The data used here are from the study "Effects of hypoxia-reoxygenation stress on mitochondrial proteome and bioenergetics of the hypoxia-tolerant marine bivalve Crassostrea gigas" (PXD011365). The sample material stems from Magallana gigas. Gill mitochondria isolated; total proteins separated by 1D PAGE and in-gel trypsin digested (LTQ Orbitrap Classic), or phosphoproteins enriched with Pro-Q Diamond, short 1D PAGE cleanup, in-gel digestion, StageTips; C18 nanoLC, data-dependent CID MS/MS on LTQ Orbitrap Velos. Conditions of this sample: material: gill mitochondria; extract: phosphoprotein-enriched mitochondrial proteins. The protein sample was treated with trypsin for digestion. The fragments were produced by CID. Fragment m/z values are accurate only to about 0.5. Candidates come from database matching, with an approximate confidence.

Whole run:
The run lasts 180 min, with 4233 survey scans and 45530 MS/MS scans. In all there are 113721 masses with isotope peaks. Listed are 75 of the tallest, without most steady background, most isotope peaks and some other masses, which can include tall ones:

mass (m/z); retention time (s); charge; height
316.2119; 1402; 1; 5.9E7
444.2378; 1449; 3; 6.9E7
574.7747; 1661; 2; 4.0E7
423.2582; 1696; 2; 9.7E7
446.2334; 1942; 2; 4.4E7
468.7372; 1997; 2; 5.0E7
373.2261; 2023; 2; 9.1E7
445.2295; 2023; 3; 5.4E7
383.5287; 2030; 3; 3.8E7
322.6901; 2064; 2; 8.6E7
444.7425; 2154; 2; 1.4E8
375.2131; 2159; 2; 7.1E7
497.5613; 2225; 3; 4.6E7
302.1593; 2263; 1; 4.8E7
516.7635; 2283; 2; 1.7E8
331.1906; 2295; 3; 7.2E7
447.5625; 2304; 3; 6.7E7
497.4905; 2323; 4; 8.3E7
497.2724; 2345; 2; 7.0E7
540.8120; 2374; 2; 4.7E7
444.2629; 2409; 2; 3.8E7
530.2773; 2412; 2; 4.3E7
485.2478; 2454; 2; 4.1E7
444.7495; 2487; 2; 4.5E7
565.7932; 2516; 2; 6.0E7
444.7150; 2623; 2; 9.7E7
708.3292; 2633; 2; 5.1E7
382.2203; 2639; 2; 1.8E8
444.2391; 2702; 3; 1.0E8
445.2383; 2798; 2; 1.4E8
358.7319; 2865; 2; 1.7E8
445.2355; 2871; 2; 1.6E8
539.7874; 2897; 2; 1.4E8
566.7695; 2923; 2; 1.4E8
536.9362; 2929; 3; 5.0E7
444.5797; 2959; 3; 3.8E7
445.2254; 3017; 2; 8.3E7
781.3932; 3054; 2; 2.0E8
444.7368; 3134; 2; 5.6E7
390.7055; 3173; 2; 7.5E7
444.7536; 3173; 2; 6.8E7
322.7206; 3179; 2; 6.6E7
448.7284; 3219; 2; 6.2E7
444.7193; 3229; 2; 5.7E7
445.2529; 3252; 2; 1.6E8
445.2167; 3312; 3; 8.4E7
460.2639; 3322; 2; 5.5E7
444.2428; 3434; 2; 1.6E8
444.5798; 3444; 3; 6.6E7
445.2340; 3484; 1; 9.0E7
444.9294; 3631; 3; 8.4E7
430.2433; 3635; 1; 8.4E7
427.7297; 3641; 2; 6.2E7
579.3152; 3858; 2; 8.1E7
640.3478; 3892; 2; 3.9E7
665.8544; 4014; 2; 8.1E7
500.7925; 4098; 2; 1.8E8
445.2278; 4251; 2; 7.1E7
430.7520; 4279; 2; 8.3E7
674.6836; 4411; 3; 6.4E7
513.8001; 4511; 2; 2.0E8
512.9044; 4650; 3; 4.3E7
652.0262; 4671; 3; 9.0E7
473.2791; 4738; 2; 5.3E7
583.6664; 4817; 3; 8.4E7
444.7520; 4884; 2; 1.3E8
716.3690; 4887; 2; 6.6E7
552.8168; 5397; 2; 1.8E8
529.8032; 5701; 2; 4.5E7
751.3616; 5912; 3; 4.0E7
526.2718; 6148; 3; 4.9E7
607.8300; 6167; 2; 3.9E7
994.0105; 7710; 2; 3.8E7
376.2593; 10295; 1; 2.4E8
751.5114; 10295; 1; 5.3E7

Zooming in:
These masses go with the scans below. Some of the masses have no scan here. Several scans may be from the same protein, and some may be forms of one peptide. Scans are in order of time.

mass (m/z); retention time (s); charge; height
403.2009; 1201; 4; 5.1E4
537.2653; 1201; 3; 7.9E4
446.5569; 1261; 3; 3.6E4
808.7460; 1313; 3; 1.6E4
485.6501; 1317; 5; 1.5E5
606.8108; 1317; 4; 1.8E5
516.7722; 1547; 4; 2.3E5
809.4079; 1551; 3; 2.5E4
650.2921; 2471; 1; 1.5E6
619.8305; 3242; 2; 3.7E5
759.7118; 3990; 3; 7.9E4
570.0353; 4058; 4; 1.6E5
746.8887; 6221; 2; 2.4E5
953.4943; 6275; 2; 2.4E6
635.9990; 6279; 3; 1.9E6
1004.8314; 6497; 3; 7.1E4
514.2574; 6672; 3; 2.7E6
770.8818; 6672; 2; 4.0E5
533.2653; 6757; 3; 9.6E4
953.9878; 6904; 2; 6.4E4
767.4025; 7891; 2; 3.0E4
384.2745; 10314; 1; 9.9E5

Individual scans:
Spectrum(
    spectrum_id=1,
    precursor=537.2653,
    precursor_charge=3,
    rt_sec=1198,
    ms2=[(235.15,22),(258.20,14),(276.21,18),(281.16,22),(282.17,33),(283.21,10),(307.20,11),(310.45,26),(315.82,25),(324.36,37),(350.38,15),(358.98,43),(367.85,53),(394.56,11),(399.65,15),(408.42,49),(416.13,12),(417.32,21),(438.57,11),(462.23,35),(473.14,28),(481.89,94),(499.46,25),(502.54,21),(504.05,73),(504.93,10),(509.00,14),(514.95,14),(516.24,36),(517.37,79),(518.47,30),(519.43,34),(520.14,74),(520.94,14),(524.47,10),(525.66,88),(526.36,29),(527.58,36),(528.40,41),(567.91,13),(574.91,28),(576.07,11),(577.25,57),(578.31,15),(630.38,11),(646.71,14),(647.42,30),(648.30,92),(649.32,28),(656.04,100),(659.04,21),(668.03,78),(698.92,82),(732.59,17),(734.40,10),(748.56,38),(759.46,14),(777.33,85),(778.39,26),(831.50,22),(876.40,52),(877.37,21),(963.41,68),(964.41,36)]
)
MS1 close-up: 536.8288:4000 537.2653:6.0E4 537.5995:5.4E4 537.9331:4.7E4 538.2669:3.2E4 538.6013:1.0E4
Best candidate: NGKPHISVEAN[Deamidated]GEEK - 99%
Source protein: Endoplasmic reticulum chaperone BIP (CGI_10015492, K1QIR8, Magallana gigas)
Interpreted peaks:
656.04	y12++
481.89	b9++
648.30	y6
777.33	y7
517.37	b10++
668.03	b13++
963.41	y9
577.25	y5
367.85	b7++
876.40	y8
748.56	y14++
324.36	b6++
516.24	b5-H2O
964.41	y9 M+1
462.23	y4
282.17	b3-H2O
647.42	b6
574.91	b11++
649.32	y6 M+1
778.39	y7 M+1
417.32	b8++
659.04	b13-H2O++
877.37	y8 M+1
276.21	y2
732.59	b14++
578.31	y5 M+1
630.38	b6-NH3
438.57	y8++
734.40	b7

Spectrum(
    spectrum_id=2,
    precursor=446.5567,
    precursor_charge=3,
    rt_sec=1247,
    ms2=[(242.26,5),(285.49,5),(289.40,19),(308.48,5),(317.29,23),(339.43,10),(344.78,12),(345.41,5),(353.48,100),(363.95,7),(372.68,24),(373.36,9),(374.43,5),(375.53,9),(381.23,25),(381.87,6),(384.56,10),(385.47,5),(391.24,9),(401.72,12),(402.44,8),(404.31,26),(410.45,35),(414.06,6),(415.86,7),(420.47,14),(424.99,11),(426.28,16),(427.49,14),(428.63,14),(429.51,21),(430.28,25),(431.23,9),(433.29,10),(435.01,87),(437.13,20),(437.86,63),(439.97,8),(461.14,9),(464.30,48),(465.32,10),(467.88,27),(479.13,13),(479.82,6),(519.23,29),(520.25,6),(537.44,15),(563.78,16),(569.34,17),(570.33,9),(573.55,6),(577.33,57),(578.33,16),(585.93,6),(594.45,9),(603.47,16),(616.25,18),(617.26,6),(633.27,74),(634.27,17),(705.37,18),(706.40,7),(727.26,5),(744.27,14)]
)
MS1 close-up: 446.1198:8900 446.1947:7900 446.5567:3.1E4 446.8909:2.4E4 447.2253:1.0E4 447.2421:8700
Best candidate: NHIVIQNDNN[Deamidated]R - 50% / NHIVIQNDN[Deamidated]NR - 45%
The doubt is over which residue is modified.
Source protein: Endoplasmic reticulum chaperone BIP (CGI_10015492, K1QIR8, Magallana gigas)
Interpreted peaks (first sequence):
353.48	b6++
633.27	y5
437.86	y7++
577.33	b5
464.30	b4
410.45	b7++
519.23	y4
467.88	b8++
404.31	y3
381.23	y6++
317.29	y5++
289.40	b5++
705.37	b6
634.27	y5 M+1
578.33	b5 M+1
465.32	b4 M+1
706.40	b6 M+1
520.25	y4 M+1

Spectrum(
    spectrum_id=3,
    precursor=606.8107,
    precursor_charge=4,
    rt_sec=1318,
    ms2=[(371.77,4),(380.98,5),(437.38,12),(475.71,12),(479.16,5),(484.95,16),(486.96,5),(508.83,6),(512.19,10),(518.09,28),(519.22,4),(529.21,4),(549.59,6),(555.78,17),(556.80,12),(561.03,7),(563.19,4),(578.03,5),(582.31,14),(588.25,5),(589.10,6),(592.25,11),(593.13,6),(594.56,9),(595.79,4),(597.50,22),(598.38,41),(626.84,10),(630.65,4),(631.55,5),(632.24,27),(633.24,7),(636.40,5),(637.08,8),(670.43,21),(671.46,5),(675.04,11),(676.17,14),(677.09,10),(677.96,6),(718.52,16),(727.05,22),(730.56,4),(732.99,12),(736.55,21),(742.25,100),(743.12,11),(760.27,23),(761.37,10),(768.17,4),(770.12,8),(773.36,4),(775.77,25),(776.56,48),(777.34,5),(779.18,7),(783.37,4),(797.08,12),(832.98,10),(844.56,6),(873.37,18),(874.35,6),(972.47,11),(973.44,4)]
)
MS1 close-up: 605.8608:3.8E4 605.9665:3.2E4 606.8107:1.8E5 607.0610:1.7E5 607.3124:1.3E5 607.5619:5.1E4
Best candidate: VTAEDKGTGTKNHIVIQNDNNR - 99%
Source protein: Endoplasmic reticulum chaperone BIP (CGI_10015492, K1QIR8, Magallana gigas)
Interpreted peaks:
742.25	y20+++ or y6-H2O
776.56	b15++
598.38	b17+++
518.09	y4 or b15+++
632.24	y5
760.27	y6
727.05	b14++
670.43	b13++
873.37	y7
437.38	y7++
732.99	y12++
972.47	y8
832.98	b16++
761.37	y6 M+1
594.56	y16+++
633.24	y5 M+1
874.35	y7 M+1
783.37	y13++
973.44	y8 M+1

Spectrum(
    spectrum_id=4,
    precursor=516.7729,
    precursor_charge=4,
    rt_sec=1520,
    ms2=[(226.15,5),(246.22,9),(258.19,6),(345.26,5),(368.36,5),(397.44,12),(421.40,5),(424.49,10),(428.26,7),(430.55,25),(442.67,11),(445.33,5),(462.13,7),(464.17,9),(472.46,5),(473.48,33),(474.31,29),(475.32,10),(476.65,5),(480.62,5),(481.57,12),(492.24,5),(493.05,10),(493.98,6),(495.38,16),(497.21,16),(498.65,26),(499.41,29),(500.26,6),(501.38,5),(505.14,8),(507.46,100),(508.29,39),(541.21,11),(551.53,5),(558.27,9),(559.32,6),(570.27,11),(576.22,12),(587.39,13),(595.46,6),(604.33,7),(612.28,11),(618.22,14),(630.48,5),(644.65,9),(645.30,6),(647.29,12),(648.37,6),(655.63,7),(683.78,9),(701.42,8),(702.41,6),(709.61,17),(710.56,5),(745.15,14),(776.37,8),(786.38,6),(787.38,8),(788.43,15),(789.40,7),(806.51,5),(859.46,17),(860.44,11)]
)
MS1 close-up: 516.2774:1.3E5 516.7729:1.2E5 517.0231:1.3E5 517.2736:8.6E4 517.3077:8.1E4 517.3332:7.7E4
Best candidate: VINKN[Deamidated]GKPHISVEANGEEK - 85% / VIN[Deamidated]KNGKPHISVEANGEEK - 15%
The doubt is over which residue is modified.
Source protein: Endoplasmic reticulum chaperone BIP (CGI_10015492, K1QIR8, Magallana gigas)
Interpreted peaks (first sequence):
473.48	b13+++
430.55	b12+++
709.61	b13++
497.21	b14+++
495.38	b9++
745.15	b14++
618.22	y17+++
647.29	y6
397.44	b11+++
576.22	y5
481.57	y9++
570.27	b5
558.27	y5-H2O
776.37	y7
462.13	y4
258.19	y2-H2O
595.46	b11++
648.37	y6 M+1

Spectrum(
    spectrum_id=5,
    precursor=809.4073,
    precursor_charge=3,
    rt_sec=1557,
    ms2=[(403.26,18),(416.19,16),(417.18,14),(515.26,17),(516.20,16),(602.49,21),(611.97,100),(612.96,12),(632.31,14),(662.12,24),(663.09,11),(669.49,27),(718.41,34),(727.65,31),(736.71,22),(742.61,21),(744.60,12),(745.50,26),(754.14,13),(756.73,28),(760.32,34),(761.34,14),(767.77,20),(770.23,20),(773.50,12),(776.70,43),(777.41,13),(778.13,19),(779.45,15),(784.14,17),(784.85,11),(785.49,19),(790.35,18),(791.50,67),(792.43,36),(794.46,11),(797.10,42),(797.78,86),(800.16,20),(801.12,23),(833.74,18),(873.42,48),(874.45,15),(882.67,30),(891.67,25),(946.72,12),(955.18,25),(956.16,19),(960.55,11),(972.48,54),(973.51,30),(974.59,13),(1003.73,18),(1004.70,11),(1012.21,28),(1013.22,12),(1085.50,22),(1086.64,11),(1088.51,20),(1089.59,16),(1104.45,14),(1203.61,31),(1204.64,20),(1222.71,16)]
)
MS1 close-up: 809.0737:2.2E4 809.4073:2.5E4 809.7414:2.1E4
Best candidate: VTAEDKGTGTKN[Deamidated]HIVIQNDNNR picked at isotope +1 - 90%
Source protein: Endoplasmic reticulum chaperone BIP (CGI_10015492, K1QIR8, Magallana gigas)
Interpreted peaks:
611.97	y10++
972.48	y8
873.42	y7
760.32	y6
727.65	b14++
1203.61	b12
973.51	y8 M+1
1012.21	b19++
669.49	y11++
891.67	y16++
1085.50	y9
602.49	b12++
1088.51	b11
833.74	b16++
403.26	y3
784.14	y13++
1089.59	b11 M+1
1222.71	y10
874.45	y7 M+1
632.31	y5
761.34	y6 M+1
1086.64	y9 M+1
960.55	b10

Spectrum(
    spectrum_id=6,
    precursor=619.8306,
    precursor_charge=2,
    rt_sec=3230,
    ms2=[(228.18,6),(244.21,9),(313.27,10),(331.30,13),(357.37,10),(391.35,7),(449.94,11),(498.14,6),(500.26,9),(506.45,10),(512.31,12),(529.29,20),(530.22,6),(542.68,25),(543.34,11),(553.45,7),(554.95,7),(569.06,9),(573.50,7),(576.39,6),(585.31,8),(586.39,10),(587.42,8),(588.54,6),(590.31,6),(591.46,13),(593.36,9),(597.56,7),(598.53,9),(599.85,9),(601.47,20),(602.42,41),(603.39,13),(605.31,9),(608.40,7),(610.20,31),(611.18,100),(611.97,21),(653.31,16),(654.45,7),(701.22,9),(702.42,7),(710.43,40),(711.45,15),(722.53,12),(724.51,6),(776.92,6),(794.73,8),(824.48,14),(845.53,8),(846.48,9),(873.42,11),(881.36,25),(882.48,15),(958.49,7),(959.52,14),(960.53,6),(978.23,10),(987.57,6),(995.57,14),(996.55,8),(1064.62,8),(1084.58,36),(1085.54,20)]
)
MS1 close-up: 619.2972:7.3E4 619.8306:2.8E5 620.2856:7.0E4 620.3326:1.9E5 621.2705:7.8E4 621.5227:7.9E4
Best candidate: GPPNYGPAQLPK - 99%
Source protein: CD82 antigen (CGI_10023435, K1QZN2, Magallana gigas)
Interpreted peaks:
611.18	prec-H2O++
710.43	y7
1084.58	y10
529.29	b5
1085.54	y10 M+1
653.31	y6
711.45	y7 M+1
995.57	b10
591.46	y11++
512.31	b5-NH3
873.42	y8
357.37	y3
586.39	b6
244.21	y2
996.55	b10 M+1
1064.62	a11
654.45	y6 M+1
987.57	y9
530.22	b5 M+1

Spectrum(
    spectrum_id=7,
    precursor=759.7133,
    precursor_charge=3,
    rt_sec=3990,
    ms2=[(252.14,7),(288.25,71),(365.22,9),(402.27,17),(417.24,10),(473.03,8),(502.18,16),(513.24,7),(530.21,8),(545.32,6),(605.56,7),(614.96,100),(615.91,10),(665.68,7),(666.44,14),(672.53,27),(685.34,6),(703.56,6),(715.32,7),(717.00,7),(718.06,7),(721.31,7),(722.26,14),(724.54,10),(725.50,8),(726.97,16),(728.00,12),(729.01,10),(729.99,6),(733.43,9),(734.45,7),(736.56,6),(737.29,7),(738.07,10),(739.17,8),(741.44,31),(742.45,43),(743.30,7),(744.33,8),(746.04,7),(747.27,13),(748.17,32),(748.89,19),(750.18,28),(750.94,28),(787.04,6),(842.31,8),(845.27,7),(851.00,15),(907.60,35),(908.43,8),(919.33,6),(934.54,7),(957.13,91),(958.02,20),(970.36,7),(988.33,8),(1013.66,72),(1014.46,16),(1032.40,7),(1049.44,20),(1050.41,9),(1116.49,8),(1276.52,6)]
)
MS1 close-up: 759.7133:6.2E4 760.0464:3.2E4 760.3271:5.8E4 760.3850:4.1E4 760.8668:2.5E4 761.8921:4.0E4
Best candidate: NHIVIQNDN[Deamidated]NRLSPEDIER - 95%
Source protein: Endoplasmic reticulum chaperone BIP (CGI_10015492, K1QIR8, Magallana gigas)
Interpreted peaks:
614.96	y10++
957.13	y16++
1013.66	y17++
907.60	y15++
672.53	y11++
1049.44	b9
851.00	y14++
417.24	y3
1050.41	b9 M+1
365.22	b3
845.27	y7
717.00	b12++
934.54	b8
252.14	b2
787.04	y13++

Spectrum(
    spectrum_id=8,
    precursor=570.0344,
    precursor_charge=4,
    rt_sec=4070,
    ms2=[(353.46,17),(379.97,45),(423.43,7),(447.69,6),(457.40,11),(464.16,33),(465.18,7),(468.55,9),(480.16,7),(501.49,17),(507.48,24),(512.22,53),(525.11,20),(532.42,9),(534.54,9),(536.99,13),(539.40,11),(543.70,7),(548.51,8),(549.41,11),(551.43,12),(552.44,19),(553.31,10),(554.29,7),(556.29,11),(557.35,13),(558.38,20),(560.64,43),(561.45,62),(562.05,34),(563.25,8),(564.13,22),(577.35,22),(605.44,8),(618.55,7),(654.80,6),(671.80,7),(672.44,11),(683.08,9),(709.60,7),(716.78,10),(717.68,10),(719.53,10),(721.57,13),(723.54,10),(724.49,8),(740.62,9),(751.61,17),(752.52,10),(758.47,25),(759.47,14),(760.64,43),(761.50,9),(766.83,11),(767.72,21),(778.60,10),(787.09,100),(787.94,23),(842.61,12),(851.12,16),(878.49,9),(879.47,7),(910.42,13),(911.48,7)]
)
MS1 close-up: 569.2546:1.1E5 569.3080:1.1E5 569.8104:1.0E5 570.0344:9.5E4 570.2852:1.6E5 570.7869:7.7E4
The same neutral mass as scan 7, at another charge. A modification may sit on another residue here, which would move the fragments between the two sites. Recurring here: scan 7's b12++, y13++ and y14++.
Best candidate: NHIVIQN[Deamidated]DNNRLSPEDIER - 50% / NHIVIQNDNN[Deamidated]RLSPEDIER - 25% / NHIVIQNDN[Deamidated]NRLSPEDIER - 15%
The doubt is over which residue is modified.
Source protein: Endoplasmic reticulum chaperone BIP (CGI_10015492, K1QIR8, Magallana gigas)
Interpreted peaks (first sequence):
787.09	y13++
379.97	y6++
760.64	b13++
464.16	b4
758.47	y6
577.35	b5
525.11	b9++ or y13+++
353.46	b6++
851.12	y14++
759.47	y6 M+1
716.78	b12++
532.42	y4
671.80	y11++
423.43	y7++
465.18	b4 M+1

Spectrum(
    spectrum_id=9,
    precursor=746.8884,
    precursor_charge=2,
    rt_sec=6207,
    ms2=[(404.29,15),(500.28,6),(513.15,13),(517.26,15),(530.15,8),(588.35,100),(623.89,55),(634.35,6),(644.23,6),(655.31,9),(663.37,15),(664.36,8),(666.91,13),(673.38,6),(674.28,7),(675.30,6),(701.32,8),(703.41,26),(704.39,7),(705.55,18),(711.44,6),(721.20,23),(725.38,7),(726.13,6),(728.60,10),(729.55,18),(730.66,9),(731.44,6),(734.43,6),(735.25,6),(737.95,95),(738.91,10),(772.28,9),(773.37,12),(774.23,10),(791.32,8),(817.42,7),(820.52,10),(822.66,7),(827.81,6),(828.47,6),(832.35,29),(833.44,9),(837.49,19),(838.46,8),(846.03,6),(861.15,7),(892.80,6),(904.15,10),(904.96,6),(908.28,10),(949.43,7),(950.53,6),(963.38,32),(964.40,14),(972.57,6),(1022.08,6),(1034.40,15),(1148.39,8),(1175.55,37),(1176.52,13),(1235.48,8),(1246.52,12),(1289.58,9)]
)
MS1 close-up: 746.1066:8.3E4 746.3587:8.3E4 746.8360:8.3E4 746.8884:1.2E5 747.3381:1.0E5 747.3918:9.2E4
Best candidate: VFAPEEVSAM[Oxidation]VLGK - 99%
Source protein: Endoplasmic reticulum chaperone BIP (CGI_10015492, K1QIR8, Magallana gigas)
Interpreted peaks:
588.35	y11++
737.95	prec-H2O++
623.89	y12++
1175.55	y11
703.41	y7-H2O
721.20	y7
1246.52	y12
820.52	y8
772.28	b7
655.31	b6-H2O
1289.58	b12
949.43	y9
634.35	y6
673.38	b6

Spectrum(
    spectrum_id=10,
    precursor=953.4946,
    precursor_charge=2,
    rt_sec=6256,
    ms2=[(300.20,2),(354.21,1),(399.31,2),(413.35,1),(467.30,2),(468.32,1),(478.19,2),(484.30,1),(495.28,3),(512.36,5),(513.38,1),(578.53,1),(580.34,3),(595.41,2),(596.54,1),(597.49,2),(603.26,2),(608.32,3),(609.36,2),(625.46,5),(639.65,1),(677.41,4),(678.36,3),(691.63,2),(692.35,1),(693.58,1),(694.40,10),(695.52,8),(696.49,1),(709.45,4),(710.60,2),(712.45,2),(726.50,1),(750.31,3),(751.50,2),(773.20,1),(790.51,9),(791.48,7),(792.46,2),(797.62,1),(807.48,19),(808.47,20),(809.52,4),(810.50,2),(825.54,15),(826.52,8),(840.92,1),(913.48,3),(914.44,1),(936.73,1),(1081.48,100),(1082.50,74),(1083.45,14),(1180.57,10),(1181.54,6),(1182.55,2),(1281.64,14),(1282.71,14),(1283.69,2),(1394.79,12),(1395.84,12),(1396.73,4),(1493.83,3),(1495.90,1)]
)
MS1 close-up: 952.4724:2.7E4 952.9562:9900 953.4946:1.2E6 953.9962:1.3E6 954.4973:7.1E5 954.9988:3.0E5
Best candidate: INNAVITVPAYFNDAQR - 99%
Source protein: Endoplasmic reticulum chaperone BIP (CGI_10015492, K1QIR8, Magallana gigas)
Interpreted peaks:
1081.48	y9
1082.50	y9 M+1
808.47	b8-NH3
807.48	b8-H2O
825.54	b8
1281.64	y11
1282.71	y11 M+1
1395.84	y12 M+1
1394.79	y12
1180.57	y10
826.52	b8 M+1
1181.54	y10 M+1
512.36	b5
625.46	b6
709.45	b7-NH3
809.52	b8-NH3 M+1
608.32	b6-NH3
913.48	y7
1493.83	y13
495.28	b5-NH3
750.31	y6
609.36	b6-NH3 M+1
710.60	b7-NH3 M+1
513.38	b5 M+1
914.44	y7 M+1

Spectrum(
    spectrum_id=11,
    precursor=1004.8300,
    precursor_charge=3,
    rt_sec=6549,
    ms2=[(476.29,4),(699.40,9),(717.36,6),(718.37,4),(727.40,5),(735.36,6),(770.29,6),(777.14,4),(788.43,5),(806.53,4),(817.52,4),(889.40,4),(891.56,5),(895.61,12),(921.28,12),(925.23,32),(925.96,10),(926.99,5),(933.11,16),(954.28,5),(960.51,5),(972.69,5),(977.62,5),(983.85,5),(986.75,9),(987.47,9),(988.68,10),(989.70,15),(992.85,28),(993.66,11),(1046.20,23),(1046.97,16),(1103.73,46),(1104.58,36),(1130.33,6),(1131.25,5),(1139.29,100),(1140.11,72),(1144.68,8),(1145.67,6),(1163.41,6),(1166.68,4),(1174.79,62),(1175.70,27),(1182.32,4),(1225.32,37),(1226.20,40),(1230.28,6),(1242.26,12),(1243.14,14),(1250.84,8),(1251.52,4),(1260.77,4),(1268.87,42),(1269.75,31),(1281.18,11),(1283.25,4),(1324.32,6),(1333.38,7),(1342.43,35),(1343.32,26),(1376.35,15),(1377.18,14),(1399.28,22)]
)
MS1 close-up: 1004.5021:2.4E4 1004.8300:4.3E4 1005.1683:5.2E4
Best candidate: SQIFSTAADNQPTVTIQVFEGERPM[Oxidation]TK picked at isotope +1 - 85%
Source protein: Endoplasmic reticulum chaperone BIP (CGI_10015492, K1QIR8, Magallana gigas)
Interpreted peaks:
1139.29	y20++
1174.79	y21++
1103.73	y19++
1268.87	y23++
1225.32	y22++
1342.43	y24++
925.23	y16++
1046.20	y18++
933.11	y25+++
921.28	b9
735.36	b7
1163.41	b11
717.36	b7-H2O
788.43	b8-H2O
806.53	b8
476.29	b4

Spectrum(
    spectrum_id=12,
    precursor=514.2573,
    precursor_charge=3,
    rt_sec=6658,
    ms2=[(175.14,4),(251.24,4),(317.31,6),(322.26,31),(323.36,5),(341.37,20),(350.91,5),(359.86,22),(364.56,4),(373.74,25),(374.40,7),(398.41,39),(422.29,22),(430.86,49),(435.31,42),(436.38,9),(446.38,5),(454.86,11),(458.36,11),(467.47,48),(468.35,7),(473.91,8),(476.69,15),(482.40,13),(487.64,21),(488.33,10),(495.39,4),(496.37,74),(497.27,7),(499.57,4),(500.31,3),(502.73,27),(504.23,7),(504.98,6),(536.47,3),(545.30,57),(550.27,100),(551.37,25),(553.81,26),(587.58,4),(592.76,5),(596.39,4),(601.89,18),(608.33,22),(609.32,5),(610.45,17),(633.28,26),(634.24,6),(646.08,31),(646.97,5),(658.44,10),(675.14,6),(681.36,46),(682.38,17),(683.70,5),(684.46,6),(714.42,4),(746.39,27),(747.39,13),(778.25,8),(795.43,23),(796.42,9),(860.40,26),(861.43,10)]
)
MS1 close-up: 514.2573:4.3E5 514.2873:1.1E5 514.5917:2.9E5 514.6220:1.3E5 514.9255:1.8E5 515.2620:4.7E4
Best candidate: ARFEELNMDLFR - 99%
Source protein: Endoplasmic reticulum chaperone BIP (CGI_10015492, K1QIR8, Magallana gigas)
Interpreted peaks:
550.27	y4
496.37	b8++
430.86	b7++
681.36	y5
435.31	y3
398.41	y6++
322.26	y2
746.39	b6
553.81	b9++
860.40	b7
633.28	b5
373.74	b6++
551.37	y4 M+1
795.43	y6
341.37	y5++
682.38	y5 M+1
610.45	b10++
747.39	b6 M+1
454.86	y7++
861.43	b7 M+1
796.42	y6 M+1
436.38	y3 M+1
504.23	b4
317.31	b5++
634.24	b5 M+1
175.14	y1

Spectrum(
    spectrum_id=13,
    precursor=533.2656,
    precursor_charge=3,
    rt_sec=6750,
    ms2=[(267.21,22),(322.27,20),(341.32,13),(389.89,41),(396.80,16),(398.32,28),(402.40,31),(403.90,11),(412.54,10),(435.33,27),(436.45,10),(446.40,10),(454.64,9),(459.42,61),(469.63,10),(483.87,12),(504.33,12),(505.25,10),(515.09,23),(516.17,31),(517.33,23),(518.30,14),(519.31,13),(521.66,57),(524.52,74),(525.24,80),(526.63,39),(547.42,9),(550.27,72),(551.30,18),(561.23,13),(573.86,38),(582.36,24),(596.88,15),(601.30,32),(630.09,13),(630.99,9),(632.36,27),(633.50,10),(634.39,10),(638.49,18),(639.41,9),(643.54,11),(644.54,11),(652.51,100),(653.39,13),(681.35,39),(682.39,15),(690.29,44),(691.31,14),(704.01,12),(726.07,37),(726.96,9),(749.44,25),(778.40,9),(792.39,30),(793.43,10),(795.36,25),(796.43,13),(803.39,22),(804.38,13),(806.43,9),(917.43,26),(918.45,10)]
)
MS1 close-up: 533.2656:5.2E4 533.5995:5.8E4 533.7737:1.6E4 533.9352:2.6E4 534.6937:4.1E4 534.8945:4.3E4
Compared with scan 12, the neutral mass is about 57.02 Da heavier. Shared peaks include that scan's y2, y3, y4, y5, y5++, y6, y6++ and y7++. Shifted by that mass, divided by the ion's charge: that scan's b4 to 561.23, b5 to 690.29, b6 to 803.39, b6++ to 402.40, b7 to 917.43.
Best candidate: [Carbamidomethyl]-ARFEELNMDLFR - 50%
Source protein: Endoplasmic reticulum chaperone BIP (CGI_10015492, K1QIR8, Magallana gigas), if the peptide is right
Interpreted peaks:
525.24	b8++
550.27	y4
459.42	b7++
690.29	b5
681.35	y5
402.40	b6++
398.32	y6++
435.33	y3
917.43	b7
795.36	y6
582.36	b9++
803.39	b6
322.27	y2
551.30	y4 M+1
682.39	y5 M+1
691.31	b5 M+1
341.32	y5++
561.23	b4
796.43	y6 M+1
804.38	b6 M+1
436.45	y3 M+1
918.45	b7 M+1
454.64	y7++

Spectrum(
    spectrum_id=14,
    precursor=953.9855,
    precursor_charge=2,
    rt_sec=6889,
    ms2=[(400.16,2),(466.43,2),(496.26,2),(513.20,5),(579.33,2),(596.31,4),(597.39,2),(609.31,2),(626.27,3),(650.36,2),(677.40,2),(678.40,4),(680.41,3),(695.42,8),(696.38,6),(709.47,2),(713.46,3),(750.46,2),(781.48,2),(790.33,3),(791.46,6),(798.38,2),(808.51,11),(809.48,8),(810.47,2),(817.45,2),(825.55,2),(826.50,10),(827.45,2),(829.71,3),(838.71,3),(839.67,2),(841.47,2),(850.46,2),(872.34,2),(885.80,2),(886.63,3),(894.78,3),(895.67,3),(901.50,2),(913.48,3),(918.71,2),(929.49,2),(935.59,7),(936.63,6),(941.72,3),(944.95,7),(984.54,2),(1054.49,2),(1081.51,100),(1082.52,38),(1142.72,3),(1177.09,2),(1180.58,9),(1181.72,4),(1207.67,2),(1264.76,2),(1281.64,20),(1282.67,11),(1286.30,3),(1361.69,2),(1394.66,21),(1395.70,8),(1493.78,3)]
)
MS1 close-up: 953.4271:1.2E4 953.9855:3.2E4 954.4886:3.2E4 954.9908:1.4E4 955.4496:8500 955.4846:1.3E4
Relative to scan 10, this peptide measures about 0.98 Da heavier. Recurring here: that scan's y6, y7, y9, y10, y11, y12 and y13.
Best candidate: IN[Deamidated]NAVITVPAYFNDAQR - 70% / INN[Deamidated]AVITVPAYFNDAQR - 30%
The doubt is over which residue is modified.
Source protein: Endoplasmic reticulum chaperone BIP (CGI_10015492, K1QIR8, Magallana gigas)
Interpreted peaks (first sequence):
1081.51	y9
1082.52	y9 M+1
1394.66	y12
1281.64	y11
808.51	b8-H2O
1282.67	y11 M+1
826.50	b8
1180.58	y10
1395.70	y12 M+1
944.95	prec-H2O++
513.20	b5
1181.72	y10 M+1
626.27	b6
913.48	y7
1493.78	y13
750.46	y6
496.26	b5-NH3
827.45	b8 M+1
709.47	b7-H2O
609.31	b6-NH3

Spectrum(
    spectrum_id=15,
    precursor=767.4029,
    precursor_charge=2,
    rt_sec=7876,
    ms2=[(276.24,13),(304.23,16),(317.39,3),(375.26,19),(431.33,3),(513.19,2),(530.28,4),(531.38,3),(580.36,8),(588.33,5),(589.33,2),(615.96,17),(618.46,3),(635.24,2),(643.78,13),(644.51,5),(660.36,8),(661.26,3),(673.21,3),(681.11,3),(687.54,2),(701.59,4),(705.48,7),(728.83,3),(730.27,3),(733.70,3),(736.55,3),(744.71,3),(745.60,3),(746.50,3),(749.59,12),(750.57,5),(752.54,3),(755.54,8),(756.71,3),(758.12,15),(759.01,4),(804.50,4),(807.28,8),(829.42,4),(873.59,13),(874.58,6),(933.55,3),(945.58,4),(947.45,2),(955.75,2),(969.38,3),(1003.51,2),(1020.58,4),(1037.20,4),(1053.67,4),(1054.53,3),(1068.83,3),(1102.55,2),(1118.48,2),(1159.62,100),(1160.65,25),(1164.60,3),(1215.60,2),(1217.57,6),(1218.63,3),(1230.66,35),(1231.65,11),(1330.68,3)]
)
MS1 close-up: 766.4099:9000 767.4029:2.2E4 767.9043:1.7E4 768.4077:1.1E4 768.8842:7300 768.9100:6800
Best candidate: [Carbamidomethyl]-VFAPEEVSAMVLGK - 70%
Source protein: Endoplasmic reticulum chaperone BIP (CGI_10015492, K1QIR8, Magallana gigas), if the peptide is right
Interpreted peaks:
1159.62	y11
1230.66	y12
1160.65	y11 M+1
375.26	b3
615.96	y12++
304.23	b2
758.12	prec-H2O++
276.24	a2
1231.65	y12 M+1
580.36	y11++
705.48	y7
1217.57	b11
804.50	y8
829.42	b7
530.28	y5-NH3
618.46	y6
730.27	b6
933.55	y9
317.39	y3
1218.63	b11 M+1
1330.68	b12
1118.48	b10

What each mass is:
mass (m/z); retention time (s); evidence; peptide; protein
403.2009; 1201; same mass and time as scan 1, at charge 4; NGKPHISVEAN[Deamidated]GEEK; Endoplasmic reticulum chaperone BIP (K1QIR8)
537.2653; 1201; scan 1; NGKPHISVEAN[Deamidated]GEEK; Endoplasmic reticulum chaperone BIP (K1QIR8)
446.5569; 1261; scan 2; NHIVIQNDNN[Deamidated]R (site uncertain); Endoplasmic reticulum chaperone BIP (K1QIR8)
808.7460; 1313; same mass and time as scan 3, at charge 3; VTAEDKGTGTKNHIVIQNDNNR; Endoplasmic reticulum chaperone BIP (K1QIR8)
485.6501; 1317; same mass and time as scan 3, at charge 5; VTAEDKGTGTKNHIVIQNDNNR; Endoplasmic reticulum chaperone BIP (K1QIR8)
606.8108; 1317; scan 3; VTAEDKGTGTKNHIVIQNDNNR; Endoplasmic reticulum chaperone BIP (K1QIR8)
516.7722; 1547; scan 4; VINKN[Deamidated]GKPHISVEANGEEK (site uncertain); Endoplasmic reticulum chaperone BIP (K1QIR8)
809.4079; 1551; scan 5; VTAEDKGTGTKN[Deamidated]HIVIQNDNNR picked at isotope +1; Endoplasmic reticulum chaperone BIP (K1QIR8)
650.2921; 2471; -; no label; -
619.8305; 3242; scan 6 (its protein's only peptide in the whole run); GPPNYGPAQLPK; CD82 antigen (K1QZN2) (rests on one peptide)
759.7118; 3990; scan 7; NHIVIQNDN[Deamidated]NRLSPEDIER; Endoplasmic reticulum chaperone BIP (K1QIR8)
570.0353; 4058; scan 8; NHIVIQN[Deamidated]DNNRLSPEDIER (site uncertain); Endoplasmic reticulum chaperone BIP (K1QIR8)
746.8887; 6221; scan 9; VFAPEEVSAM[Oxidation]VLGK; Endoplasmic reticulum chaperone BIP (K1QIR8)
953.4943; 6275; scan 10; INNAVITVPAYFNDAQR; Endoplasmic reticulum chaperone BIP (K1QIR8)
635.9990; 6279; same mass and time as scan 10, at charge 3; INNAVITVPAYFNDAQR; Endoplasmic reticulum chaperone BIP (K1QIR8)
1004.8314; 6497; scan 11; SQIFSTAADNQPTVTIQVFEGERPM[Oxidation]TK picked at isotope +1; Endoplasmic reticulum chaperone BIP (K1QIR8)
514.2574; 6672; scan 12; ARFEELNMDLFR; Endoplasmic reticulum chaperone BIP (K1QIR8)
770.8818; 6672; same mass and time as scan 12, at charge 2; ARFEELNMDLFR; Endoplasmic reticulum chaperone BIP (K1QIR8)
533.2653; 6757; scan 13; [Carbamidomethyl]-ARFEELNMDLFR (uncertain); Endoplasmic reticulum chaperone BIP (K1QIR8), if the peptide is right
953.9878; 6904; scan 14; IN[Deamidated]NAVITVPAYFNDAQR (site uncertain); Endoplasmic reticulum chaperone BIP (K1QIR8)
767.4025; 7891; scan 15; [Carbamidomethyl]-VFAPEEVSAMVLGK (uncertain); Endoplasmic reticulum chaperone BIP (K1QIR8), if the peptide is right
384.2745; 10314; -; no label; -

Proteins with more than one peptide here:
- Scans 1, 2, 3, 4, 5, 7, 8, 9, 10, 11, 12 and 14: 9 peptides of Endoplasmic reticulum chaperone BIP (CGI_10015492, K1QIR8, Magallana gigas). These scans cover residues 125-157, 170-186, 330-341, 453-479 and 516-545 of its 661 residues. Scans 13 and 15 may belong here too.